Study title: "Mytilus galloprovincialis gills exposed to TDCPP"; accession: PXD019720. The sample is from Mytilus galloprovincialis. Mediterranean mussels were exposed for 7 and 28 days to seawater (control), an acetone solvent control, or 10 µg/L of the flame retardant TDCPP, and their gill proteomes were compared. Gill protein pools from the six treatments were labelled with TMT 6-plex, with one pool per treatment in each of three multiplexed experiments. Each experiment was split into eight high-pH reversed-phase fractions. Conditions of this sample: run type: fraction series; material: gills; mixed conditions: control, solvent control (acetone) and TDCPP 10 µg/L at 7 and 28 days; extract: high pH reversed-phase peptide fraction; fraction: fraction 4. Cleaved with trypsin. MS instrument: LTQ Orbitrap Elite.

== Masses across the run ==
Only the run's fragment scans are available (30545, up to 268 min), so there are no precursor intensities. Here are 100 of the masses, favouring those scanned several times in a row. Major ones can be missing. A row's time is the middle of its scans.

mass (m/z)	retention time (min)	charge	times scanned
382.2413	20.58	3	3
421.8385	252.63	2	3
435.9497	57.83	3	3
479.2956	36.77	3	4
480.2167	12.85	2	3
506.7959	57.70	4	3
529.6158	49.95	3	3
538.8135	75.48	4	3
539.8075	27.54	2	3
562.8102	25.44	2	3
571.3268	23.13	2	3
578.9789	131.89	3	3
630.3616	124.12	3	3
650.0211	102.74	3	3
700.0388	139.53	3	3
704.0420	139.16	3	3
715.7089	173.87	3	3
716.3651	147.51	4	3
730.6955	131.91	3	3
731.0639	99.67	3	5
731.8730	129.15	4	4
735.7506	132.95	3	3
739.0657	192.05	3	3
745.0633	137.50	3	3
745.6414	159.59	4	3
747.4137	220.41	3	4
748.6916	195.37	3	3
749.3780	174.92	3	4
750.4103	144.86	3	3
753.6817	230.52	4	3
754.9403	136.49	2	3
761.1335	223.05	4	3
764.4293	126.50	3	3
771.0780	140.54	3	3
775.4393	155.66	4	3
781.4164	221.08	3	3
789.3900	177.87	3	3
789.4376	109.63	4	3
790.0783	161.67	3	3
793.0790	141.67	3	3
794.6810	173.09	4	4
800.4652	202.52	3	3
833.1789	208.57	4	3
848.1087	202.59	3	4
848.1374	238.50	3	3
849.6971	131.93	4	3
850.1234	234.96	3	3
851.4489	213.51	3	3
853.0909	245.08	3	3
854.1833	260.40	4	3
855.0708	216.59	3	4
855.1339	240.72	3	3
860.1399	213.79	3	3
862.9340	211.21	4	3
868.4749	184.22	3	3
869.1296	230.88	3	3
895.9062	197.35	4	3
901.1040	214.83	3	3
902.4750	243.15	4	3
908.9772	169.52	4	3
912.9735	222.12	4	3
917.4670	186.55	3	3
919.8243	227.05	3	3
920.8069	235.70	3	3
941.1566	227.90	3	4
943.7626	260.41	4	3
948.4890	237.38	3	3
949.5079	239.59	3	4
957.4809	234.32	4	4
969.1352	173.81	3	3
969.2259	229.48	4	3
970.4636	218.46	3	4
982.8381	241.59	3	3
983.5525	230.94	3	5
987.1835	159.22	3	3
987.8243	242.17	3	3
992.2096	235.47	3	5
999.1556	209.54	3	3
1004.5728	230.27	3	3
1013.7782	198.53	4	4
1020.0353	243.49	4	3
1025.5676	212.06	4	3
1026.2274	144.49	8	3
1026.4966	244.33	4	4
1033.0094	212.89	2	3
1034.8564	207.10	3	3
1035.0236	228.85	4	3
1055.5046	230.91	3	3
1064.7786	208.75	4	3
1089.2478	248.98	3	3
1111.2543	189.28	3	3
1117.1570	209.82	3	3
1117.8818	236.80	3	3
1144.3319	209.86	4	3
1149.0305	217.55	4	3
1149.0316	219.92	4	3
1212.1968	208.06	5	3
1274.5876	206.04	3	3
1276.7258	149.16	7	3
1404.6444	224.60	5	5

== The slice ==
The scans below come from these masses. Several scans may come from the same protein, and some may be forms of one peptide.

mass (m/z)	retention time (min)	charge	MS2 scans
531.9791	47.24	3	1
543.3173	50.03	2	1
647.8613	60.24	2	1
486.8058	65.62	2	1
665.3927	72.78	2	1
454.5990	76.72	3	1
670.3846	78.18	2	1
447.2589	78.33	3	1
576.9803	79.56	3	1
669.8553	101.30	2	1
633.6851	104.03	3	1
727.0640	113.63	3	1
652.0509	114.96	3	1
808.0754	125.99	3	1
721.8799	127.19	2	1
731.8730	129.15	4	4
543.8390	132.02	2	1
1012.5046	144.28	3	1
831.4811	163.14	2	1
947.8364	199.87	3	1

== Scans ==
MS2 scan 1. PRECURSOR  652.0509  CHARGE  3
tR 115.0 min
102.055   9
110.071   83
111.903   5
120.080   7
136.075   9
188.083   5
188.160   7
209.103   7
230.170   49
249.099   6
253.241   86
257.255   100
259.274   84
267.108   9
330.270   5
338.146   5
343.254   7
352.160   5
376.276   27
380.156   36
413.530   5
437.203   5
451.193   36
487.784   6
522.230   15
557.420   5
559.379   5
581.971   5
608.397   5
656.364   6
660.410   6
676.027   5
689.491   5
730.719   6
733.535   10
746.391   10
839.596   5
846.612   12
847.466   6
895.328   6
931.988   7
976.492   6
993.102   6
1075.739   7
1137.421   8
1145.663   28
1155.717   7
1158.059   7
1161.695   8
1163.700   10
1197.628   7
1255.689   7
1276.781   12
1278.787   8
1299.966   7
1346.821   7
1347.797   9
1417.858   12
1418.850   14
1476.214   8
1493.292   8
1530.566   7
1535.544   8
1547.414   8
Explained peaks:
* 376.276 = y(1) +K(+229.16)
* 733.535 = y(2) +K(+229.16)
* 846.612 = y(3) +L
* 380.156 = b(3) +(+42.01)-AEH
* 451.193 = b(4) +A
* 522.230 = b(5) +A
* 352.160 = a(3)
* 338.146 = internal EHA
* 102.055 = immonium E
* 110.071 = immonium H
* 230.170 = whole tag
Candidates:
1) (+42.01)-AEHAAISSADILK(+229.16)K(+229.16) - firm, 99%
From: Stalled ribosome sensor GCN1-like N-terminal domain-containing protein (MGAL_10B058950, A0A8B6DES8)

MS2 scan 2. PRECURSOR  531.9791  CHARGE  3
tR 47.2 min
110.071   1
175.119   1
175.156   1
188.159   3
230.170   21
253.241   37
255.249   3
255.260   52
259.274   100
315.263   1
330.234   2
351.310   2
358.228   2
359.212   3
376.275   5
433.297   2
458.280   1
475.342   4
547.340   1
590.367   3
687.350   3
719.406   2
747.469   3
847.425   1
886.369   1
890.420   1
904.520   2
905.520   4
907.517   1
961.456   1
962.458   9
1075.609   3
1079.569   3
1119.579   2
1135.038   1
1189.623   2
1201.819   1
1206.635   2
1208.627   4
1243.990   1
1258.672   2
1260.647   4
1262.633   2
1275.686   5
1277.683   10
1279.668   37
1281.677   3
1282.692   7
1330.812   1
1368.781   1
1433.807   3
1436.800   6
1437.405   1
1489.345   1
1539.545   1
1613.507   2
Explained peaks:
* 376.275 = y(1) +K(+229.16)
* 475.342 = y(2) +V
* 590.367 = y(3) +D
* 719.406 = y(4) +E
* 358.228 = b(1) +(+229.16)-Q
* 1119.579 = b(5)
* 330.234 = a(1)
* 230.170 = whole tag
Candidates:
1) (+229.16)-QC(+57.02)K(+229.16)EDVK(+229.16) - good, 90%
From: Plasminogen (MGAL_10B026078, A0A8B6ERH6)

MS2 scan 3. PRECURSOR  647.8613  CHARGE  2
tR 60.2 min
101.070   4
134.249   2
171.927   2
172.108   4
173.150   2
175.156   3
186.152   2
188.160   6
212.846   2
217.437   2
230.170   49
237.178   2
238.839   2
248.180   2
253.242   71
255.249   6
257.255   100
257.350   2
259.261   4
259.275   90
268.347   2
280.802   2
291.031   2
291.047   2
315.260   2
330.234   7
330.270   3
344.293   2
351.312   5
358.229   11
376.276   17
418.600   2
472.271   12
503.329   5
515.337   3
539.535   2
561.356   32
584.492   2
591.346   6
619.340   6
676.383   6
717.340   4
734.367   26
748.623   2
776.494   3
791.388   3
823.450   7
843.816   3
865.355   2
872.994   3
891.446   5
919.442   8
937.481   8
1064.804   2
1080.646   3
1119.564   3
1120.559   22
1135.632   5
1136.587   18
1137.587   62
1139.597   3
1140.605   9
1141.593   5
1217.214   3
Explained peaks:
* 376.276 = y(1) +K(+229.16)
* 561.356 = y(3) +GQ
* 676.383 = y(4) +D
* 823.450 = y(5) +F
* 358.229 = b(1) +(+229.16)-Q
* 472.271 = b(2) +N
* 619.340 = b(3) +F
* 734.367 = b(4) +D
* 791.388 = b(5) +G
* 919.442 = b(6) +Q
* 717.340 = b(4)-NH3
* 330.234 = a(1)
* 591.346 = a(3)
* 891.446 = a(6)
* 101.070 = immonium Q
* 230.170 = whole tag
Candidates:
1) (+229.16)-QNFDGQK(+229.16) - firm, 99%
From: Laminin, alpha 3/5 (MGAL_10B077704, A0A8B6G9Q8)

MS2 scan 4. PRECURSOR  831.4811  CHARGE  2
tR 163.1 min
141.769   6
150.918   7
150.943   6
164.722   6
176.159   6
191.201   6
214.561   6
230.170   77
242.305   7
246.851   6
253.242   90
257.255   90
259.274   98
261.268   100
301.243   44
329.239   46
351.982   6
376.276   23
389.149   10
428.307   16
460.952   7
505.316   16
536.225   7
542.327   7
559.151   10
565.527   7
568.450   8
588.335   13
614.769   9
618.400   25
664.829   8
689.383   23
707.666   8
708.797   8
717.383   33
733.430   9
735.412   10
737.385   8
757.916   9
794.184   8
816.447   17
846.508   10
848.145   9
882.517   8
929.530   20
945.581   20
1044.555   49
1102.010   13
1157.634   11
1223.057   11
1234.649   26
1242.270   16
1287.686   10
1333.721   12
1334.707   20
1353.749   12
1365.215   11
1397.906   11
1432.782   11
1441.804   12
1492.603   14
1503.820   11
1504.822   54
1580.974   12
Explained peaks:
* 376.276 = y(1) +K(+229.16)
* 505.316 = y(2) +E
* 618.400 = y(3) +L
* 733.430 = y(4) +D
* 846.508 = y(5) +L
* 945.581 = y(6) +V
* 1234.649 = y(8) +C(+57.02)E
* 1333.721 = y(9) +V
* 329.239 = b(1) +(+229.16)-V
* 428.307 = b(2) +V
* 588.335 = b(3) +C(+57.02)
* 717.383 = b(4) +E
* 816.447 = b(5) +V
* 929.530 = b(6) +L
* 1044.555 = b(7) +D
* 1157.634 = b(8) +L
* 301.243 = a(1)
* 689.383 = a(4)
* 389.149 = internal VC(+57.02)E
* 230.170 = whole tag
Candidates:
1) (+229.16)-VVC(+57.02)EVLDLEK(+229.16) - firm, 99%
From: Protein DEK (MGAL_10B037649, A0A8B6DCF7)

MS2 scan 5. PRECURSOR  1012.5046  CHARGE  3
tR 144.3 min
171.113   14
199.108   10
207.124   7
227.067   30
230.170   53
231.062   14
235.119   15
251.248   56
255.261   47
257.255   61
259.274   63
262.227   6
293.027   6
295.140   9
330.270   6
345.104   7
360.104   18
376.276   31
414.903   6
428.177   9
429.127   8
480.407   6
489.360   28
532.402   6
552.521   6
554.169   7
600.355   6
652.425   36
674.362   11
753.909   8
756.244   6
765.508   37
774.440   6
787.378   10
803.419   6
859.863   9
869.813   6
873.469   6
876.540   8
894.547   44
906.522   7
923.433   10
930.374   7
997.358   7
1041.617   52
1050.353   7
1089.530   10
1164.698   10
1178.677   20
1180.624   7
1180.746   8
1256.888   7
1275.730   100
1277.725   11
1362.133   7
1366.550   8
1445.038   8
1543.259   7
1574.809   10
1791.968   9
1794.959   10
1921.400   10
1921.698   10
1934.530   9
Explained peaks:
* 376.276 = y(1) +K(+229.16)
* 489.360 = y(2) +I
* 652.425 = y(3) +Y
* 765.508 = y(4) +L
* 894.547 = y(5) +E
* 1041.617 = y(6) +F
* 1178.677 = y(7) +H
* 1275.730 = y(8) +P
* 360.104 = b(3) +(+42.01)-SDD
* 876.540 = y(5)-H2O
* 227.067 = b(2)-H2O
* 554.169 = b(5)-NH3
* 345.104 = internal DDN
* 428.177 = internal DNPT
* 674.362 = internal SDNK(+229.16)
* 787.378 = internal PHFELY
* 230.170 = whole tag
Candidates:
1) (+42.01)-SDDNPTNDSVSDNK(+229.16)PHFELYIK(+229.16) - good, 90%
From: CLIC N-terminal domain-containing protein (MGAL_10B092320A, A0A8B6C045)

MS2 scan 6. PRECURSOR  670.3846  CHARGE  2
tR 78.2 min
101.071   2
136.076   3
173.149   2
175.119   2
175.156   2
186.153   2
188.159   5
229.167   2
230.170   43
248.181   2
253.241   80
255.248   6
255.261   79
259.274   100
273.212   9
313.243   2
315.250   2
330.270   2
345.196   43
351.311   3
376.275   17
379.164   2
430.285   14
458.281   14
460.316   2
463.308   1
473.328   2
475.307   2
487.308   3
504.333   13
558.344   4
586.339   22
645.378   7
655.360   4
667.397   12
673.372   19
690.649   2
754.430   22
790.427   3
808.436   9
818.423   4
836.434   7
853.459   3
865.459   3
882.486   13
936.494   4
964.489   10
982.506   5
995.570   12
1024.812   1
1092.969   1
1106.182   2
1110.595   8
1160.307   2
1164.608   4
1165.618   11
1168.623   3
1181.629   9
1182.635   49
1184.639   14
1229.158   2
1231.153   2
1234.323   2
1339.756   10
Explained peaks:
* 376.275 = y(1) +K(+229.16)
* 504.333 = y(2) +Q
* 667.397 = y(3) +Y
* 754.430 = y(4) +S
* 882.486 = y(5) +Q
* 995.570 = y(6) +I
* 345.196 = b(1) +(+229.16)-D
* 458.281 = b(2) +I
* 586.339 = b(3) +Q
* 673.372 = b(4) +S
* 836.434 = b(5) +Y
* 964.489 = b(6) +Q
* 487.308 = y(2)-NH3
* 865.459 = y(5)-NH3
* 655.360 = b(4)-H2O
* 818.423 = b(5)-H2O
* 430.285 = a(2)
* 558.344 = a(3)
* 645.378 = a(4)
* 808.436 = a(5)
* 936.494 = a(6)
* 1339.756 = precursor
* 379.164 = internal QSY
* 101.071 = immonium Q
* 136.076 = immonium Y
* 230.170 = whole tag
Candidates:
1) (+229.16)-DIQSYQK(+229.16) - firm, 99%
From: Peroxiredoxin 6, 1-Cys peroxiredoxin (MGAL_10B004040, A0A8B6FA66)

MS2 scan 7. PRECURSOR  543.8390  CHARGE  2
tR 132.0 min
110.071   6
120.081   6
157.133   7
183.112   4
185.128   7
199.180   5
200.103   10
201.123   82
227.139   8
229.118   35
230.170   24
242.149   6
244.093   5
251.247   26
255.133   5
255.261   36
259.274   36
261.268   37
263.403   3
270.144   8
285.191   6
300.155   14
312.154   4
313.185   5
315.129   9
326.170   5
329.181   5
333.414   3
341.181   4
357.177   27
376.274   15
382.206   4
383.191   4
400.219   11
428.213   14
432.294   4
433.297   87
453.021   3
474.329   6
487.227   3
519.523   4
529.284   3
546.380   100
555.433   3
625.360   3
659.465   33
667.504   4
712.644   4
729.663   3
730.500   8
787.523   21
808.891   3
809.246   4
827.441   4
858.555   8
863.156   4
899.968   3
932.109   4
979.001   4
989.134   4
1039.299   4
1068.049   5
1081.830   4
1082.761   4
Explained peaks:
* 376.274 = y(1) +K(+229.16)
* 433.297 = y(2) +G
* 546.380 = y(3) +I
* 659.465 = y(4) +I
* 730.500 = y(5) +A
* 787.523 = y(6) +G
* 858.555 = y(7) +A
* 229.118 = b(2) +DL
* 300.155 = b(3) +A
* 357.177 = b(4) +G
* 428.213 = b(5) +A
* 201.123 = a(2)
* 329.181 = a(4)
* 400.219 = a(5)
* 157.133 = internal LA-CO
* 185.128 = internal LA
* 200.103 = internal AGA
* 242.149 = internal LAG
* 313.185 = internal LAGA
* 230.170 = whole tag
Candidates:
1) DLAGAIIGK(+229.16) - firm, 99%
From: Heterogeneous nuclear ribonucleoprotein K (MGAL_10B008791, A0A8B6C7U1)

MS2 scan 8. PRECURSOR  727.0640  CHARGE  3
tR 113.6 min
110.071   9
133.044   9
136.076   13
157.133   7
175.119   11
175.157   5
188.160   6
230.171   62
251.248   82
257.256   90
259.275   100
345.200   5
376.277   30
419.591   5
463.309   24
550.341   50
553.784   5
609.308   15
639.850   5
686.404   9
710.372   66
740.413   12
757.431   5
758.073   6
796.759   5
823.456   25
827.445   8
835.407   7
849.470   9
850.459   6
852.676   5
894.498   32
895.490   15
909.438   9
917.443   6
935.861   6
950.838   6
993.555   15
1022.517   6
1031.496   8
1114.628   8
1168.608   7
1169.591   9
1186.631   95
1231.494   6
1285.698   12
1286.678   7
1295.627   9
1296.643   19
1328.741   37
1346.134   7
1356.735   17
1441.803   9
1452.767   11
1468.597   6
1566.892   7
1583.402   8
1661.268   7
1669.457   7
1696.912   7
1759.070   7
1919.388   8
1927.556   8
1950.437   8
Explained peaks:
* 376.277 = y(1) +K(+229.16)
* 463.309 = y(2) +S
* 550.341 = y(3) +S
* 710.372 = y(4) +C(+57.02)
* 823.456 = y(5) +L
* 894.498 = y(6) +A
* 993.555 = y(7) +V
* 1186.631 = b(8)
* 1285.698 = b(9) +V
* 1356.735 = b(10) +A
* 740.413 = b(4)-NH3
* 827.445 = b(5)-NH3
* 1168.608 = b(8)-H2O
* 1328.741 = a(10)
* 133.044 = immonium C(cam)
* 230.171 = whole tag
Candidates:
1) (+229.16)-ERLESLNDVALC(+57.02)SSK(+229.16) - firm, 99%
From: Stalled ribosome sensor GCN1-like N-terminal domain-containing protein (MGAL_10B058950, A0A8B6DES8)

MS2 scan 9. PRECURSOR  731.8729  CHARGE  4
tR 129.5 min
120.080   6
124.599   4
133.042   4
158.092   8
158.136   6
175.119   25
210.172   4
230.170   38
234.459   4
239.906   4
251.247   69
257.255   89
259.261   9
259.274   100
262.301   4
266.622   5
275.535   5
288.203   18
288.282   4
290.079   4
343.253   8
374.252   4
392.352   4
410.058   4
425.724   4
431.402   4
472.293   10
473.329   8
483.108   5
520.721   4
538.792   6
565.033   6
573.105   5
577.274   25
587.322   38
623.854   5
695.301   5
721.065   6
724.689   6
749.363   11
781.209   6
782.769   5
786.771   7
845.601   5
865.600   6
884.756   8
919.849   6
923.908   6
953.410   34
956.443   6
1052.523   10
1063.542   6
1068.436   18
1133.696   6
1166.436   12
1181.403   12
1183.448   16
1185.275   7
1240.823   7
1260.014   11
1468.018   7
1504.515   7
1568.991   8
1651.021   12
Explained peaks:
* 175.119 = y(1) +R
* 288.203 = y(2) +L
* 577.274 = y(4) +C(+57.02)E
* 953.410 = y(7) +NFD
* 1068.436 = y(8) +D
* 343.253 = b(1) +(+229.16)-L
* 472.293 = b(2) +E
* 587.322 = b(3) +D
* 158.092 = y(1)-NH3
* 1166.436 = y(9)-NH3
* 120.080 = immonium F
* 133.042 = immonium C(cam)
* 230.170 = whole tag
Candidates:
1) (+229.16)-LEDYK(+229.16)NYK(+229.16)DDNFDC(+57.02)ELR - firm, 99%
From: Heterogeneous nuclear ribonucleoprotein K (MGAL_10B008791, A0A8B6C7U1)

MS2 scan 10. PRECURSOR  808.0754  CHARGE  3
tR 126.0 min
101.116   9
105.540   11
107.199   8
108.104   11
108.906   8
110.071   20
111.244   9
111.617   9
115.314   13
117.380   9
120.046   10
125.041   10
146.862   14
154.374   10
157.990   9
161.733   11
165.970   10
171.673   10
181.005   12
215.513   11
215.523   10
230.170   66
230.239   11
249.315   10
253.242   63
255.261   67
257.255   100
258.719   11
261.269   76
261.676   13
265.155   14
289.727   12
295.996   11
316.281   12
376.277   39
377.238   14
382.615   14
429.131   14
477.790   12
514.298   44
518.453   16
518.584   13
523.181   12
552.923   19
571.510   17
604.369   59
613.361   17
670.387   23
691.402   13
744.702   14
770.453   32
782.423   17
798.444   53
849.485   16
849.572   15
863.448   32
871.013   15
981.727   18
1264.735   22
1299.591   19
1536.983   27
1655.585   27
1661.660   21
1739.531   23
Explained peaks:
* 376.277 = y(1) +K(+229.16)
* 604.369 = y(3) +PM
* 691.402 = y(4) +S
* 863.448 = y(6) +DG
* 377.238 = b(1) +(+229.16)-F
* 514.298 = b(2) +H
* 613.361 = b(3) +V
* 670.387 = b(4) +G
* 798.444 = b(5) +Q
* 770.453 = a(5)
* 110.071 = immonium H
* 230.170 = whole tag
Candidates:
1) (+229.16)-FHVGQPYDSADIDGSPMK(+229.16) - firm, 99%
From: Fatty acid-binding protein 7, brain (MGAL_10B070918, A0A8B6CDJ8)

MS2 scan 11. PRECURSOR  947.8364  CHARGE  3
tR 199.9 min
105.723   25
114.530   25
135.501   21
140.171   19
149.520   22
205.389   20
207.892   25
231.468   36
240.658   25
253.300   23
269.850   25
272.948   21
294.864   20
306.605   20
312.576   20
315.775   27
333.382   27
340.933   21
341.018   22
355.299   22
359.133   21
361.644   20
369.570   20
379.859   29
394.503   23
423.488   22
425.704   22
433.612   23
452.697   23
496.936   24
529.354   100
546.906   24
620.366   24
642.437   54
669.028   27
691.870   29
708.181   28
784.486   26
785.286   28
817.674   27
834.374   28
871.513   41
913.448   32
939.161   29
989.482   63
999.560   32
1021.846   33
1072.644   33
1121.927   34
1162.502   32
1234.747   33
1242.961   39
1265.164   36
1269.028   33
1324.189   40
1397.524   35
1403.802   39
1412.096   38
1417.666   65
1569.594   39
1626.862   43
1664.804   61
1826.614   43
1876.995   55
Explained peaks:
* 989.482 = y(8)
* 1417.666 = y(12)
* 529.354 = b(3) +(+229.16)-TVV
* 642.437 = b(4) +I
* 871.513 = b(6) +DN
* 999.560 = b(7) +Q
* 913.448 = y(16)-NH3^2
Candidates:
1) (+229.16)-TVVIDNQQVVVDVVDNDSALWQR - good, 90%
From: Uncharacterized protein (MGAL_10B075733, A0A8B6D3W7)

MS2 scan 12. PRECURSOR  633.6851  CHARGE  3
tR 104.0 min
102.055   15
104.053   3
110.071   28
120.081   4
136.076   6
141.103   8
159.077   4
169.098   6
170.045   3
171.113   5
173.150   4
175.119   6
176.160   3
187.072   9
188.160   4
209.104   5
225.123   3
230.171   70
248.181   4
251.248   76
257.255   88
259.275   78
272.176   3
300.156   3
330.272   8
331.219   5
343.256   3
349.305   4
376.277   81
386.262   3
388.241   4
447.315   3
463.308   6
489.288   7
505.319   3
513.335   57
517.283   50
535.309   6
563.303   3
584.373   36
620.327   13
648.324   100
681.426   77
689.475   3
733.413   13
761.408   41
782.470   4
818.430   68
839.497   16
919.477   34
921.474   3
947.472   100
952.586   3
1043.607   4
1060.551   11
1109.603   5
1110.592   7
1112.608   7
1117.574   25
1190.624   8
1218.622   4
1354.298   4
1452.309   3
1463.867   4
Explained peaks:
* 376.277 = y(1) +K(+229.16)
* 513.335 = y(2) +H
* 584.373 = y(3) +A
* 681.426 = y(4) +P
* 782.470 = y(5) +T
* 839.497 = y(6) +G
* 952.586 = y(7) +L
* 331.219 = b(1) +(+229.16)-T
* 388.241 = b(2) +G
* 517.283 = b(3) +E
* 648.324 = b(4) +M
* 761.408 = b(5) +I
* 818.430 = b(6) +G
* 947.472 = b(7) +E
* 1060.551 = b(8) +L
* 1117.574 = b(9) +G
* 1218.622 = b(10) +T
* 489.288 = a(3)
* 620.327 = a(4)
* 733.413 = a(5)
* 919.477 = a(7)
* 1190.624 = a(10)
* 141.103 = internal PA-CO
* 159.077 = internal GT
* 169.098 = internal PA
* 171.113 = internal IG
* 187.072 = internal GE
* 209.104 = internal AH
* 300.156 = internal IGE
* 102.055 = immonium E
* 104.053 = immonium M
* 110.071 = immonium H
* 230.171 = whole tag
Candidates:
1) (+229.16)-TGEMIGELGTPAHK(+229.16) - firm, 99%
From: Actin-interacting protein 1 (MGAL_10B076930, A0A8B6HDB4)

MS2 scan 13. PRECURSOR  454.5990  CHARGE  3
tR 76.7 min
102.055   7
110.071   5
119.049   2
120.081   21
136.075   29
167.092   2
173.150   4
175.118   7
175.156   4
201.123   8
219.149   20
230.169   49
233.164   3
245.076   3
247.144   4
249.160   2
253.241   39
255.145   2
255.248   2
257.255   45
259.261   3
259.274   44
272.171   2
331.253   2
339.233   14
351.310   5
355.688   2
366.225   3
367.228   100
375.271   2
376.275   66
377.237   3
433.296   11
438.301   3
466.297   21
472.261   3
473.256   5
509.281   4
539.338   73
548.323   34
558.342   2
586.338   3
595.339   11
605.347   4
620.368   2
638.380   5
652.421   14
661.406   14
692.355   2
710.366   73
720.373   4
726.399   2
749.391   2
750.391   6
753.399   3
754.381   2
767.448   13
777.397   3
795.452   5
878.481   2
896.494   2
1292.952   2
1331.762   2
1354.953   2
Explained peaks:
* 376.275 = y(1) +K(+229.16)
* 539.338 = y(2) +Y
* 652.421 = y(3) +L
* 767.448 = y(4) +D
* 896.494 = y(5) +E
* 367.228 = b(1) +(+229.16)-H
* 466.297 = b(2) +V
* 595.339 = b(3) +E
* 710.366 = b(4) +D
* 355.688 = b(4)^2
* 878.481 = y(5)-H2O
* 692.355 = b(4)-H2O
* 339.233 = a(1)
* 438.301 = a(2)
* 245.076 = internal ED
* 102.055 = immonium E
* 110.071 = immonium H
* 136.075 = immonium Y
* 230.169 = whole tag
Candidates:
1) (+229.16)-HVEDLYK(+229.16) - firm, 99%
From: CLIC N-terminal domain-containing protein (MGAL_10B092320A, A0A8B6C045)

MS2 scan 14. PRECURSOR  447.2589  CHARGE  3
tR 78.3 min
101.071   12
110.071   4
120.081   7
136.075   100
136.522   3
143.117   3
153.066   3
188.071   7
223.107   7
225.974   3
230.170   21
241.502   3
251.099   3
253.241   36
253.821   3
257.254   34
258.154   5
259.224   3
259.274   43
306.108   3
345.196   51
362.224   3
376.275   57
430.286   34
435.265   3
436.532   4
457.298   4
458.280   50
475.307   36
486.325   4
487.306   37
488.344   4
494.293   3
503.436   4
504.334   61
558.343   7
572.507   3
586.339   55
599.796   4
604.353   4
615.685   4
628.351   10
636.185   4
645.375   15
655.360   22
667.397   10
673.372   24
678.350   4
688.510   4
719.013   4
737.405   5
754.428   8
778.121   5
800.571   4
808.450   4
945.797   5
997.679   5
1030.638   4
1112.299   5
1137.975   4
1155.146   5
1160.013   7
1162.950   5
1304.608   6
Same neutral mass as scan 6, in a different charge state and at about the same time. The peaks in common include that scan's b(1), b(2), b(3), b(4), y(1), y(2), y(3) and y(4).
Explained peaks:
* 376.275 = y(1) +K(+229.16)
* 504.334 = y(2) +Q
* 667.397 = y(3) +Y
* 754.428 = y(4) +S
* 345.196 = b(1) +(+229.16)-D
* 458.280 = b(2) +I
* 586.339 = b(3) +Q
* 673.372 = b(4) +S
* 486.325 = y(2)-H2O
* 487.306 = y(2)-NH3
* 737.405 = y(4)-NH3
* 655.360 = b(4)-H2O
* 430.286 = a(2)
* 558.343 = a(3)
* 645.375 = a(4)
* 101.071 = immonium Q
* 136.075 = immonium Y
* 230.170 = whole tag
Candidates:
1) (+229.16)-DIQSYQK(+229.16) - firm, 99%
From: Peroxiredoxin 6, 1-Cys peroxiredoxin (MGAL_10B004040, A0A8B6FA66)

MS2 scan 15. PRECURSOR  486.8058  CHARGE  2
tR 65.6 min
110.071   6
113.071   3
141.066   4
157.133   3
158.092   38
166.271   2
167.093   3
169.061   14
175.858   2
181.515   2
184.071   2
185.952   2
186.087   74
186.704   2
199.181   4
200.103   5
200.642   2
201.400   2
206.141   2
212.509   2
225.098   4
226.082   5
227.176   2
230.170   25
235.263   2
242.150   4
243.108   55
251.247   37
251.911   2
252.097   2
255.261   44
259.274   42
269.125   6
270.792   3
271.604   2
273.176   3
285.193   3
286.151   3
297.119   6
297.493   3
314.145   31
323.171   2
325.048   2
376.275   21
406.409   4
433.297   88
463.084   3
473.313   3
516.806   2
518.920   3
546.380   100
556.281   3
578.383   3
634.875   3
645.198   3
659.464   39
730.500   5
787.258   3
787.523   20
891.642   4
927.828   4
Explained peaks:
* 376.275 = y(1) +K(+229.16)
* 433.297 = y(2) +G
* 546.380 = y(3) +I
* 659.464 = y(4) +I
* 730.500 = y(5) +A
* 787.523 = y(6) +G
* 186.087 = b(2) +NA
* 243.108 = b(3) +G
* 314.145 = b(4) +A
* 169.061 = b(2)-NH3
* 225.098 = b(3)-H2O
* 226.082 = b(3)-NH3
* 297.119 = b(4)-NH3
* 158.092 = a(2)
* 286.151 = a(4)
* 199.181 = internal II-CO
* 200.103 = internal AGA
* 227.176 = internal II
* 242.150 = internal GAI
* 230.170 = whole tag
Candidates:
1) NAGAIIGK(+229.16) - firm, 98%
From: Heterogeneous nuclear ribonucleoprotein K (MGAL_10B008791, A0A8B6C7U1)

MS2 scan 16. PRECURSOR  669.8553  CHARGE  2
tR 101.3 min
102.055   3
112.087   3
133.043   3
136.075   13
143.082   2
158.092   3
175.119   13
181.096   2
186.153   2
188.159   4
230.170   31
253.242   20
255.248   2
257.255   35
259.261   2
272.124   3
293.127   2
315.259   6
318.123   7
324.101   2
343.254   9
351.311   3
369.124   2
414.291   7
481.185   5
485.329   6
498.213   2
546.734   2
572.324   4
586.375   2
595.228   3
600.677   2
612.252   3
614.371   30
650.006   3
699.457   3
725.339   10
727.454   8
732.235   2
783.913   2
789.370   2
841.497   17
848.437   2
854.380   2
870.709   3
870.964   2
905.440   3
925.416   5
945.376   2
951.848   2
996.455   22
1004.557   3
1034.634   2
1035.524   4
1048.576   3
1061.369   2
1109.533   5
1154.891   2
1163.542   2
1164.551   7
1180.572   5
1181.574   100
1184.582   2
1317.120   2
Explained peaks:
* 175.119 = y(1) +R
* 498.213 = y(3) +YC(+57.02)
* 612.252 = y(4) +N
* 725.339 = y(5) +I
* 854.380 = y(6) +E
* 925.416 = y(7) +A
* 996.455 = y(8) +A
* 343.254 = b(1) +(+229.16)-L
* 414.291 = b(2) +A
* 485.329 = b(3) +A
* 614.371 = b(4) +E
* 727.454 = b(5) +I
* 841.497 = b(6) +N
* 1004.557 = b(7) +Y
* 158.092 = y(1)-NH3
* 318.123 = y(2)-NH3
* 481.185 = y(3)-NH3
* 595.228 = y(4)-NH3
* 315.259 = a(1)
* 586.375 = a(4)
* 699.457 = a(5)
* 272.124 = internal AAE
* 102.055 = immonium E
* 112.087 = immonium R-NH3
* 133.043 = immonium C(cam)
* 136.075 = immonium Y
* 230.170 = whole tag
Candidates:
1) (+229.16)-LAAEINYC(+57.02)R - firm, 99%
From: Plasminogen (MGAL_10B026078, A0A8B6ERH6)

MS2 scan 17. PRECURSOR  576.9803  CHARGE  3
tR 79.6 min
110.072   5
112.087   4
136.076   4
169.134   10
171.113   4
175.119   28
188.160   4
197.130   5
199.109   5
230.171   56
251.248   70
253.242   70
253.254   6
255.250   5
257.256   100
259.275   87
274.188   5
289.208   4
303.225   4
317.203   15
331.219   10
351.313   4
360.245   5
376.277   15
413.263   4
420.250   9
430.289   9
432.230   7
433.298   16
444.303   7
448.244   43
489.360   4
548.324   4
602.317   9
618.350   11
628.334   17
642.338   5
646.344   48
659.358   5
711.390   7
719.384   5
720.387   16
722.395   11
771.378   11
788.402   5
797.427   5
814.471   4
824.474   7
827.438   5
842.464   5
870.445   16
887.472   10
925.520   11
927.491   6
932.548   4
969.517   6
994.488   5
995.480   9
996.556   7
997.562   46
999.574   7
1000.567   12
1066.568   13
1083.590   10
Explained peaks:
* 175.119 = y(1) +R
* 331.219 = y(2) +R
* 430.289 = y(3) +V
* 659.358 = y(5) +ND
* 788.402 = y(6) +E
* 887.472 = y(7) +V
* 1083.590 = y(9) +PV
* 317.203 = b(1) +(+229.16)-S
* 448.244 = b(2) +M
* 646.344 = b(4) +PT
* 842.464 = b(6) +PV
* 413.263 = y(3)-NH3
* 642.338 = y(5)-NH3
* 771.378 = y(6)-NH3
* 870.445 = y(7)-NH3
* 969.517 = y(8)-NH3
* 1066.568 = y(9)-NH3
* 628.334 = b(4)-H2O
* 289.208 = a(1)
* 420.250 = a(2)
* 618.350 = a(4)
* 814.471 = a(6)
* 112.087 = immonium R-NH3
* 230.171 = whole tag
Candidates:
1) (+229.16)-SMPTPVVENDVRR - firm, 99%
From: Laminin, alpha 3/5 (MGAL_10B077704, A0A8B6G9Q8)

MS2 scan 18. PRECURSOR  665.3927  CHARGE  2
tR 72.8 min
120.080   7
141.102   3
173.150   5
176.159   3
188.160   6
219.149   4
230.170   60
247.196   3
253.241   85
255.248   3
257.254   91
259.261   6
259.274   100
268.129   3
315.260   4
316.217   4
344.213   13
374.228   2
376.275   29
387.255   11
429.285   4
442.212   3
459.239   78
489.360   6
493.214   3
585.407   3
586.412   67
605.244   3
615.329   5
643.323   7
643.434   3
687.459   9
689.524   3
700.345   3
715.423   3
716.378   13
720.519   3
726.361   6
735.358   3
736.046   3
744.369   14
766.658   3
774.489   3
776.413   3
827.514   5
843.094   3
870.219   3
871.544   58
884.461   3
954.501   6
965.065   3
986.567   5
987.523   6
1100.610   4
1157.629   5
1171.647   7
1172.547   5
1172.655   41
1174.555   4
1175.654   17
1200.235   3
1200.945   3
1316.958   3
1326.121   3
Explained peaks:
* 376.275 = y(1) +K(+229.16)
* 489.360 = y(2) +L
* 586.412 = y(3) +P
* 687.459 = y(4) +T
* 774.489 = y(5) +S
* 871.544 = y(6) +P
* 986.567 = y(7) +D
* 344.213 = b(1) +(+229.16)-N
* 459.239 = b(2) +D
* 643.323 = b(4) +PS
* 744.369 = b(5) +T
* 954.501 = b(7) +PL
* 442.212 = b(2)-NH3
* 726.361 = b(5)-H2O
* 316.217 = a(1)
* 615.329 = a(4)
* 716.378 = a(5)
* 230.170 = whole tag
Candidates:
1) (+229.16)-NDPSTPLK(+229.16) - firm, 99%
From: Actin-interacting protein 1 (MGAL_10B076930, A0A8B6HDB4)

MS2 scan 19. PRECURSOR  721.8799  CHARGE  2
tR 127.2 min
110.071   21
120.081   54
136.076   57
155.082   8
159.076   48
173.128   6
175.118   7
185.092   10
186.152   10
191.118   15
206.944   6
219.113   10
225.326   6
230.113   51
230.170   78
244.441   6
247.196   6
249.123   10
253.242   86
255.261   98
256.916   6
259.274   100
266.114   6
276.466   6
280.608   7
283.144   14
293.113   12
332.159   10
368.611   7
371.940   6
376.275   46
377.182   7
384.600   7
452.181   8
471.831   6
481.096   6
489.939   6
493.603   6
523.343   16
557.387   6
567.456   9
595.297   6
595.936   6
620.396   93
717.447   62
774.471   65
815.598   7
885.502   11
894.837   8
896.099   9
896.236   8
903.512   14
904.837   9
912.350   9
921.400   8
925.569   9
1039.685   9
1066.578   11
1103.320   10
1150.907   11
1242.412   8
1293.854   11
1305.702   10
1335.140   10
Explained peaks:
* 376.275 = y(1) +K(+229.16)
* 523.343 = y(2) +F
* 620.396 = y(3) +P
* 717.447 = y(4) +P
* 774.471 = y(5) +G
* 903.512 = y(6) +E
* 1066.578 = y(7) +Y
* 159.076 = b(2) +SA
* 230.113 = b(3) +A
* 377.182 = b(4) +F
* 885.502 = y(6)-H2O
* 155.082 = internal GP
* 191.118 = internal AF-CO
* 219.113 = internal AF
* 293.113 = internal YE
* 120.081 = immonium F
* 136.076 = immonium Y
* 230.170 = whole tag
Candidates:
1) SAAFYEGPPFK(+229.16) - firm, 99%
From: Actin-interacting protein 1 (MGAL_10B076930, A0A8B6HDB4)

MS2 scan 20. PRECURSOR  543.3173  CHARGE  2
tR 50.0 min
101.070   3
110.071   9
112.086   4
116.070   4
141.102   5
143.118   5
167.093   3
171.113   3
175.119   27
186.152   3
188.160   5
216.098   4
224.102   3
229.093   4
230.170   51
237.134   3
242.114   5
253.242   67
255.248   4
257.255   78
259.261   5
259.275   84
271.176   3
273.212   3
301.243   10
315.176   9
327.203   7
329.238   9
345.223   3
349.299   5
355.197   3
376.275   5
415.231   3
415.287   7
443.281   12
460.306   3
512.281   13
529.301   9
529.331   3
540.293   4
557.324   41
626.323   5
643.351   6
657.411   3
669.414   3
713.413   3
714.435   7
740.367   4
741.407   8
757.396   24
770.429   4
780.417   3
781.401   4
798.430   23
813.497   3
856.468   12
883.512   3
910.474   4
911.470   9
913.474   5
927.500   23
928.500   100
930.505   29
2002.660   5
Explained peaks:
* 175.119 = y(1) +R
* 345.223 = y(3) +GI
* 643.351 = y(6) +NPS
* 757.396 = y(7) +N
* 329.238 = b(1) +(+229.16)-V
* 443.281 = b(2) +N
* 557.324 = b(3) +N
* 741.407 = b(5) +PS
* 798.430 = b(6) +G
* 271.176 = y(2)-NH3
* 415.231 = y(4)-NH3
* 512.281 = y(5)-NH3
* 626.323 = y(6)-NH3
* 740.367 = y(7)-NH3
* 540.293 = b(3)-NH3
* 780.417 = b(6)-H2O
* 781.401 = b(6)-NH3
* 301.243 = a(1)
* 415.287 = a(2)
* 529.331 = a(3)
* 713.413 = a(5)
* 770.429 = a(6)
* 224.102 = internal PSG-H2O
* 242.114 = internal PSG
* 355.197 = internal PSGI
* 112.086 = immonium R-NH3
* 230.170 = whole tag
Candidates:
1) (+229.16)-VNNPSGIR - good, 95%
From: Uncharacterized protein (MGAL_10B075733, A0A8B6D3W7)

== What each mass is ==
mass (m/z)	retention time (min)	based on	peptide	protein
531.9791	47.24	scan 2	(+229.16)-QC(+57.02)K(+229.16)EDVK(+229.16)	Plasminogen (A0A8B6ERH6)
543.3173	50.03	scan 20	(+229.16)-VNNPSGIR	Uncharacterized protein (A0A8B6D3W7)
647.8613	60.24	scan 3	(+229.16)-QNFDGQK(+229.16)	Laminin, alpha 3/5 (A0A8B6G9Q8)
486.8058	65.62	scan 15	NAGAIIGK(+229.16)	Heterogeneous nuclear ribonucleoprotein K (A0A8B6C7U1)
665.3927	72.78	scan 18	(+229.16)-NDPSTPLK(+229.16)	Actin-interacting protein 1 (A0A8B6HDB4)
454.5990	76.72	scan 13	(+229.16)-HVEDLYK(+229.16)	CLIC N-terminal domain-containing protein (A0A8B6C045)
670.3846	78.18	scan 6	(+229.16)-DIQSYQK(+229.16)	Peroxiredoxin 6, 1-Cys peroxiredoxin (A0A8B6FA66)
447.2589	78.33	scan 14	(+229.16)-DIQSYQK(+229.16)	Peroxiredoxin 6, 1-Cys peroxiredoxin (A0A8B6FA66)
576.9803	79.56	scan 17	(+229.16)-SMPTPVVENDVRR	Laminin, alpha 3/5 (A0A8B6G9Q8)
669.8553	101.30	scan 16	(+229.16)-LAAEINYC(+57.02)R	Plasminogen (A0A8B6ERH6)
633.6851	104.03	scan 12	(+229.16)-TGEMIGELGTPAHK(+229.16)	Actin-interacting protein 1 (A0A8B6HDB4)
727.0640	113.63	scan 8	(+229.16)-ERLESLNDVALC(+57.02)SSK(+229.16)	Stalled ribosome sensor GCN1-like N-terminal domain-containing protein (A0A8B6DES8)
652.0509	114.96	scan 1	(+42.01)-AEHAAISSADILK(+229.16)K(+229.16)	Stalled ribosome sensor GCN1-like N-terminal domain-containing protein (A0A8B6DES8)
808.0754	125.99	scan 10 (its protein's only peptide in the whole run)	(+229.16)-FHVGQPYDSADIDGSPMK(+229.16)	Fatty acid-binding protein 7, brain (A0A8B6CDJ8) (rests on one peptide)
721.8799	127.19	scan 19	SAAFYEGPPFK(+229.16)	Actin-interacting protein 1 (A0A8B6HDB4)
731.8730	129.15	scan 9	(+229.16)-LEDYK(+229.16)NYK(+229.16)DDNFDC(+57.02)ELR	Heterogeneous nuclear ribonucleoprotein K (A0A8B6C7U1)
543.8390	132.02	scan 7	DLAGAIIGK(+229.16)	Heterogeneous nuclear ribonucleoprotein K (A0A8B6C7U1)
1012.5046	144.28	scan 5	(+42.01)-SDDNPTNDSVSDNK(+229.16)PHFELYIK(+229.16)	CLIC N-terminal domain-containing protein (A0A8B6C045)
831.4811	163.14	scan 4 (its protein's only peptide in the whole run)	(+229.16)-VVC(+57.02)EVLDLEK(+229.16)	Protein DEK (A0A8B6DCF7) (rests on one peptide)
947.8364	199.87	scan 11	(+229.16)-TVVIDNQQVVVDVVDNDSALWQR	Uncharacterized protein (A0A8B6D3W7)

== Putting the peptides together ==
- Scans 1 and 8: 2 peptides of Stalled ribosome sensor GCN1-like N-terminal domain-containing protein (MGAL_10B058950, A0A8B6DES8). These scans cover residues 2-15 and 27-41 of its 919 residues.
- Scans 2 and 16: 2 peptides of Plasminogen (MGAL_10B026078, A0A8B6ERH6). These scans cover residues 185-191 and 224-232 of its 266 residues.
- Scans 3 and 17: 2 peptides of Laminin, alpha 3/5 (MGAL_10B077704, A0A8B6G9Q8). These scans cover residues 488-494 and 3453-3465 of its 3651 residues.
- Scans 5 and 13: 2 peptides of CLIC N-terminal domain-containing protein (MGAL_10B092320A, A0A8B6C045). These scans cover residues 2-23 and 133-139 of its 278 residues.
- Scans 7, 9 and 15: 3 peptides of Heterogeneous nuclear ribonucleoprotein K (MGAL_10B008791, A0A8B6C7U1). These scans cover residues 92-99, 147-163 and 474-482 of its 539 residues.
- Scans 11 and 20: 2 peptides of Uncharacterized protein (MGAL_10B075733, A0A8B6D3W7). These scans cover residues 131-161 of its 234 residues.
- Scans 12, 18 and 19: 3 peptides of Actin-interacting protein 1 (MGAL_10B076930, A0A8B6HDB4). These scans cover residues 171-181, 221-234 and 307-314 of its 599 residues.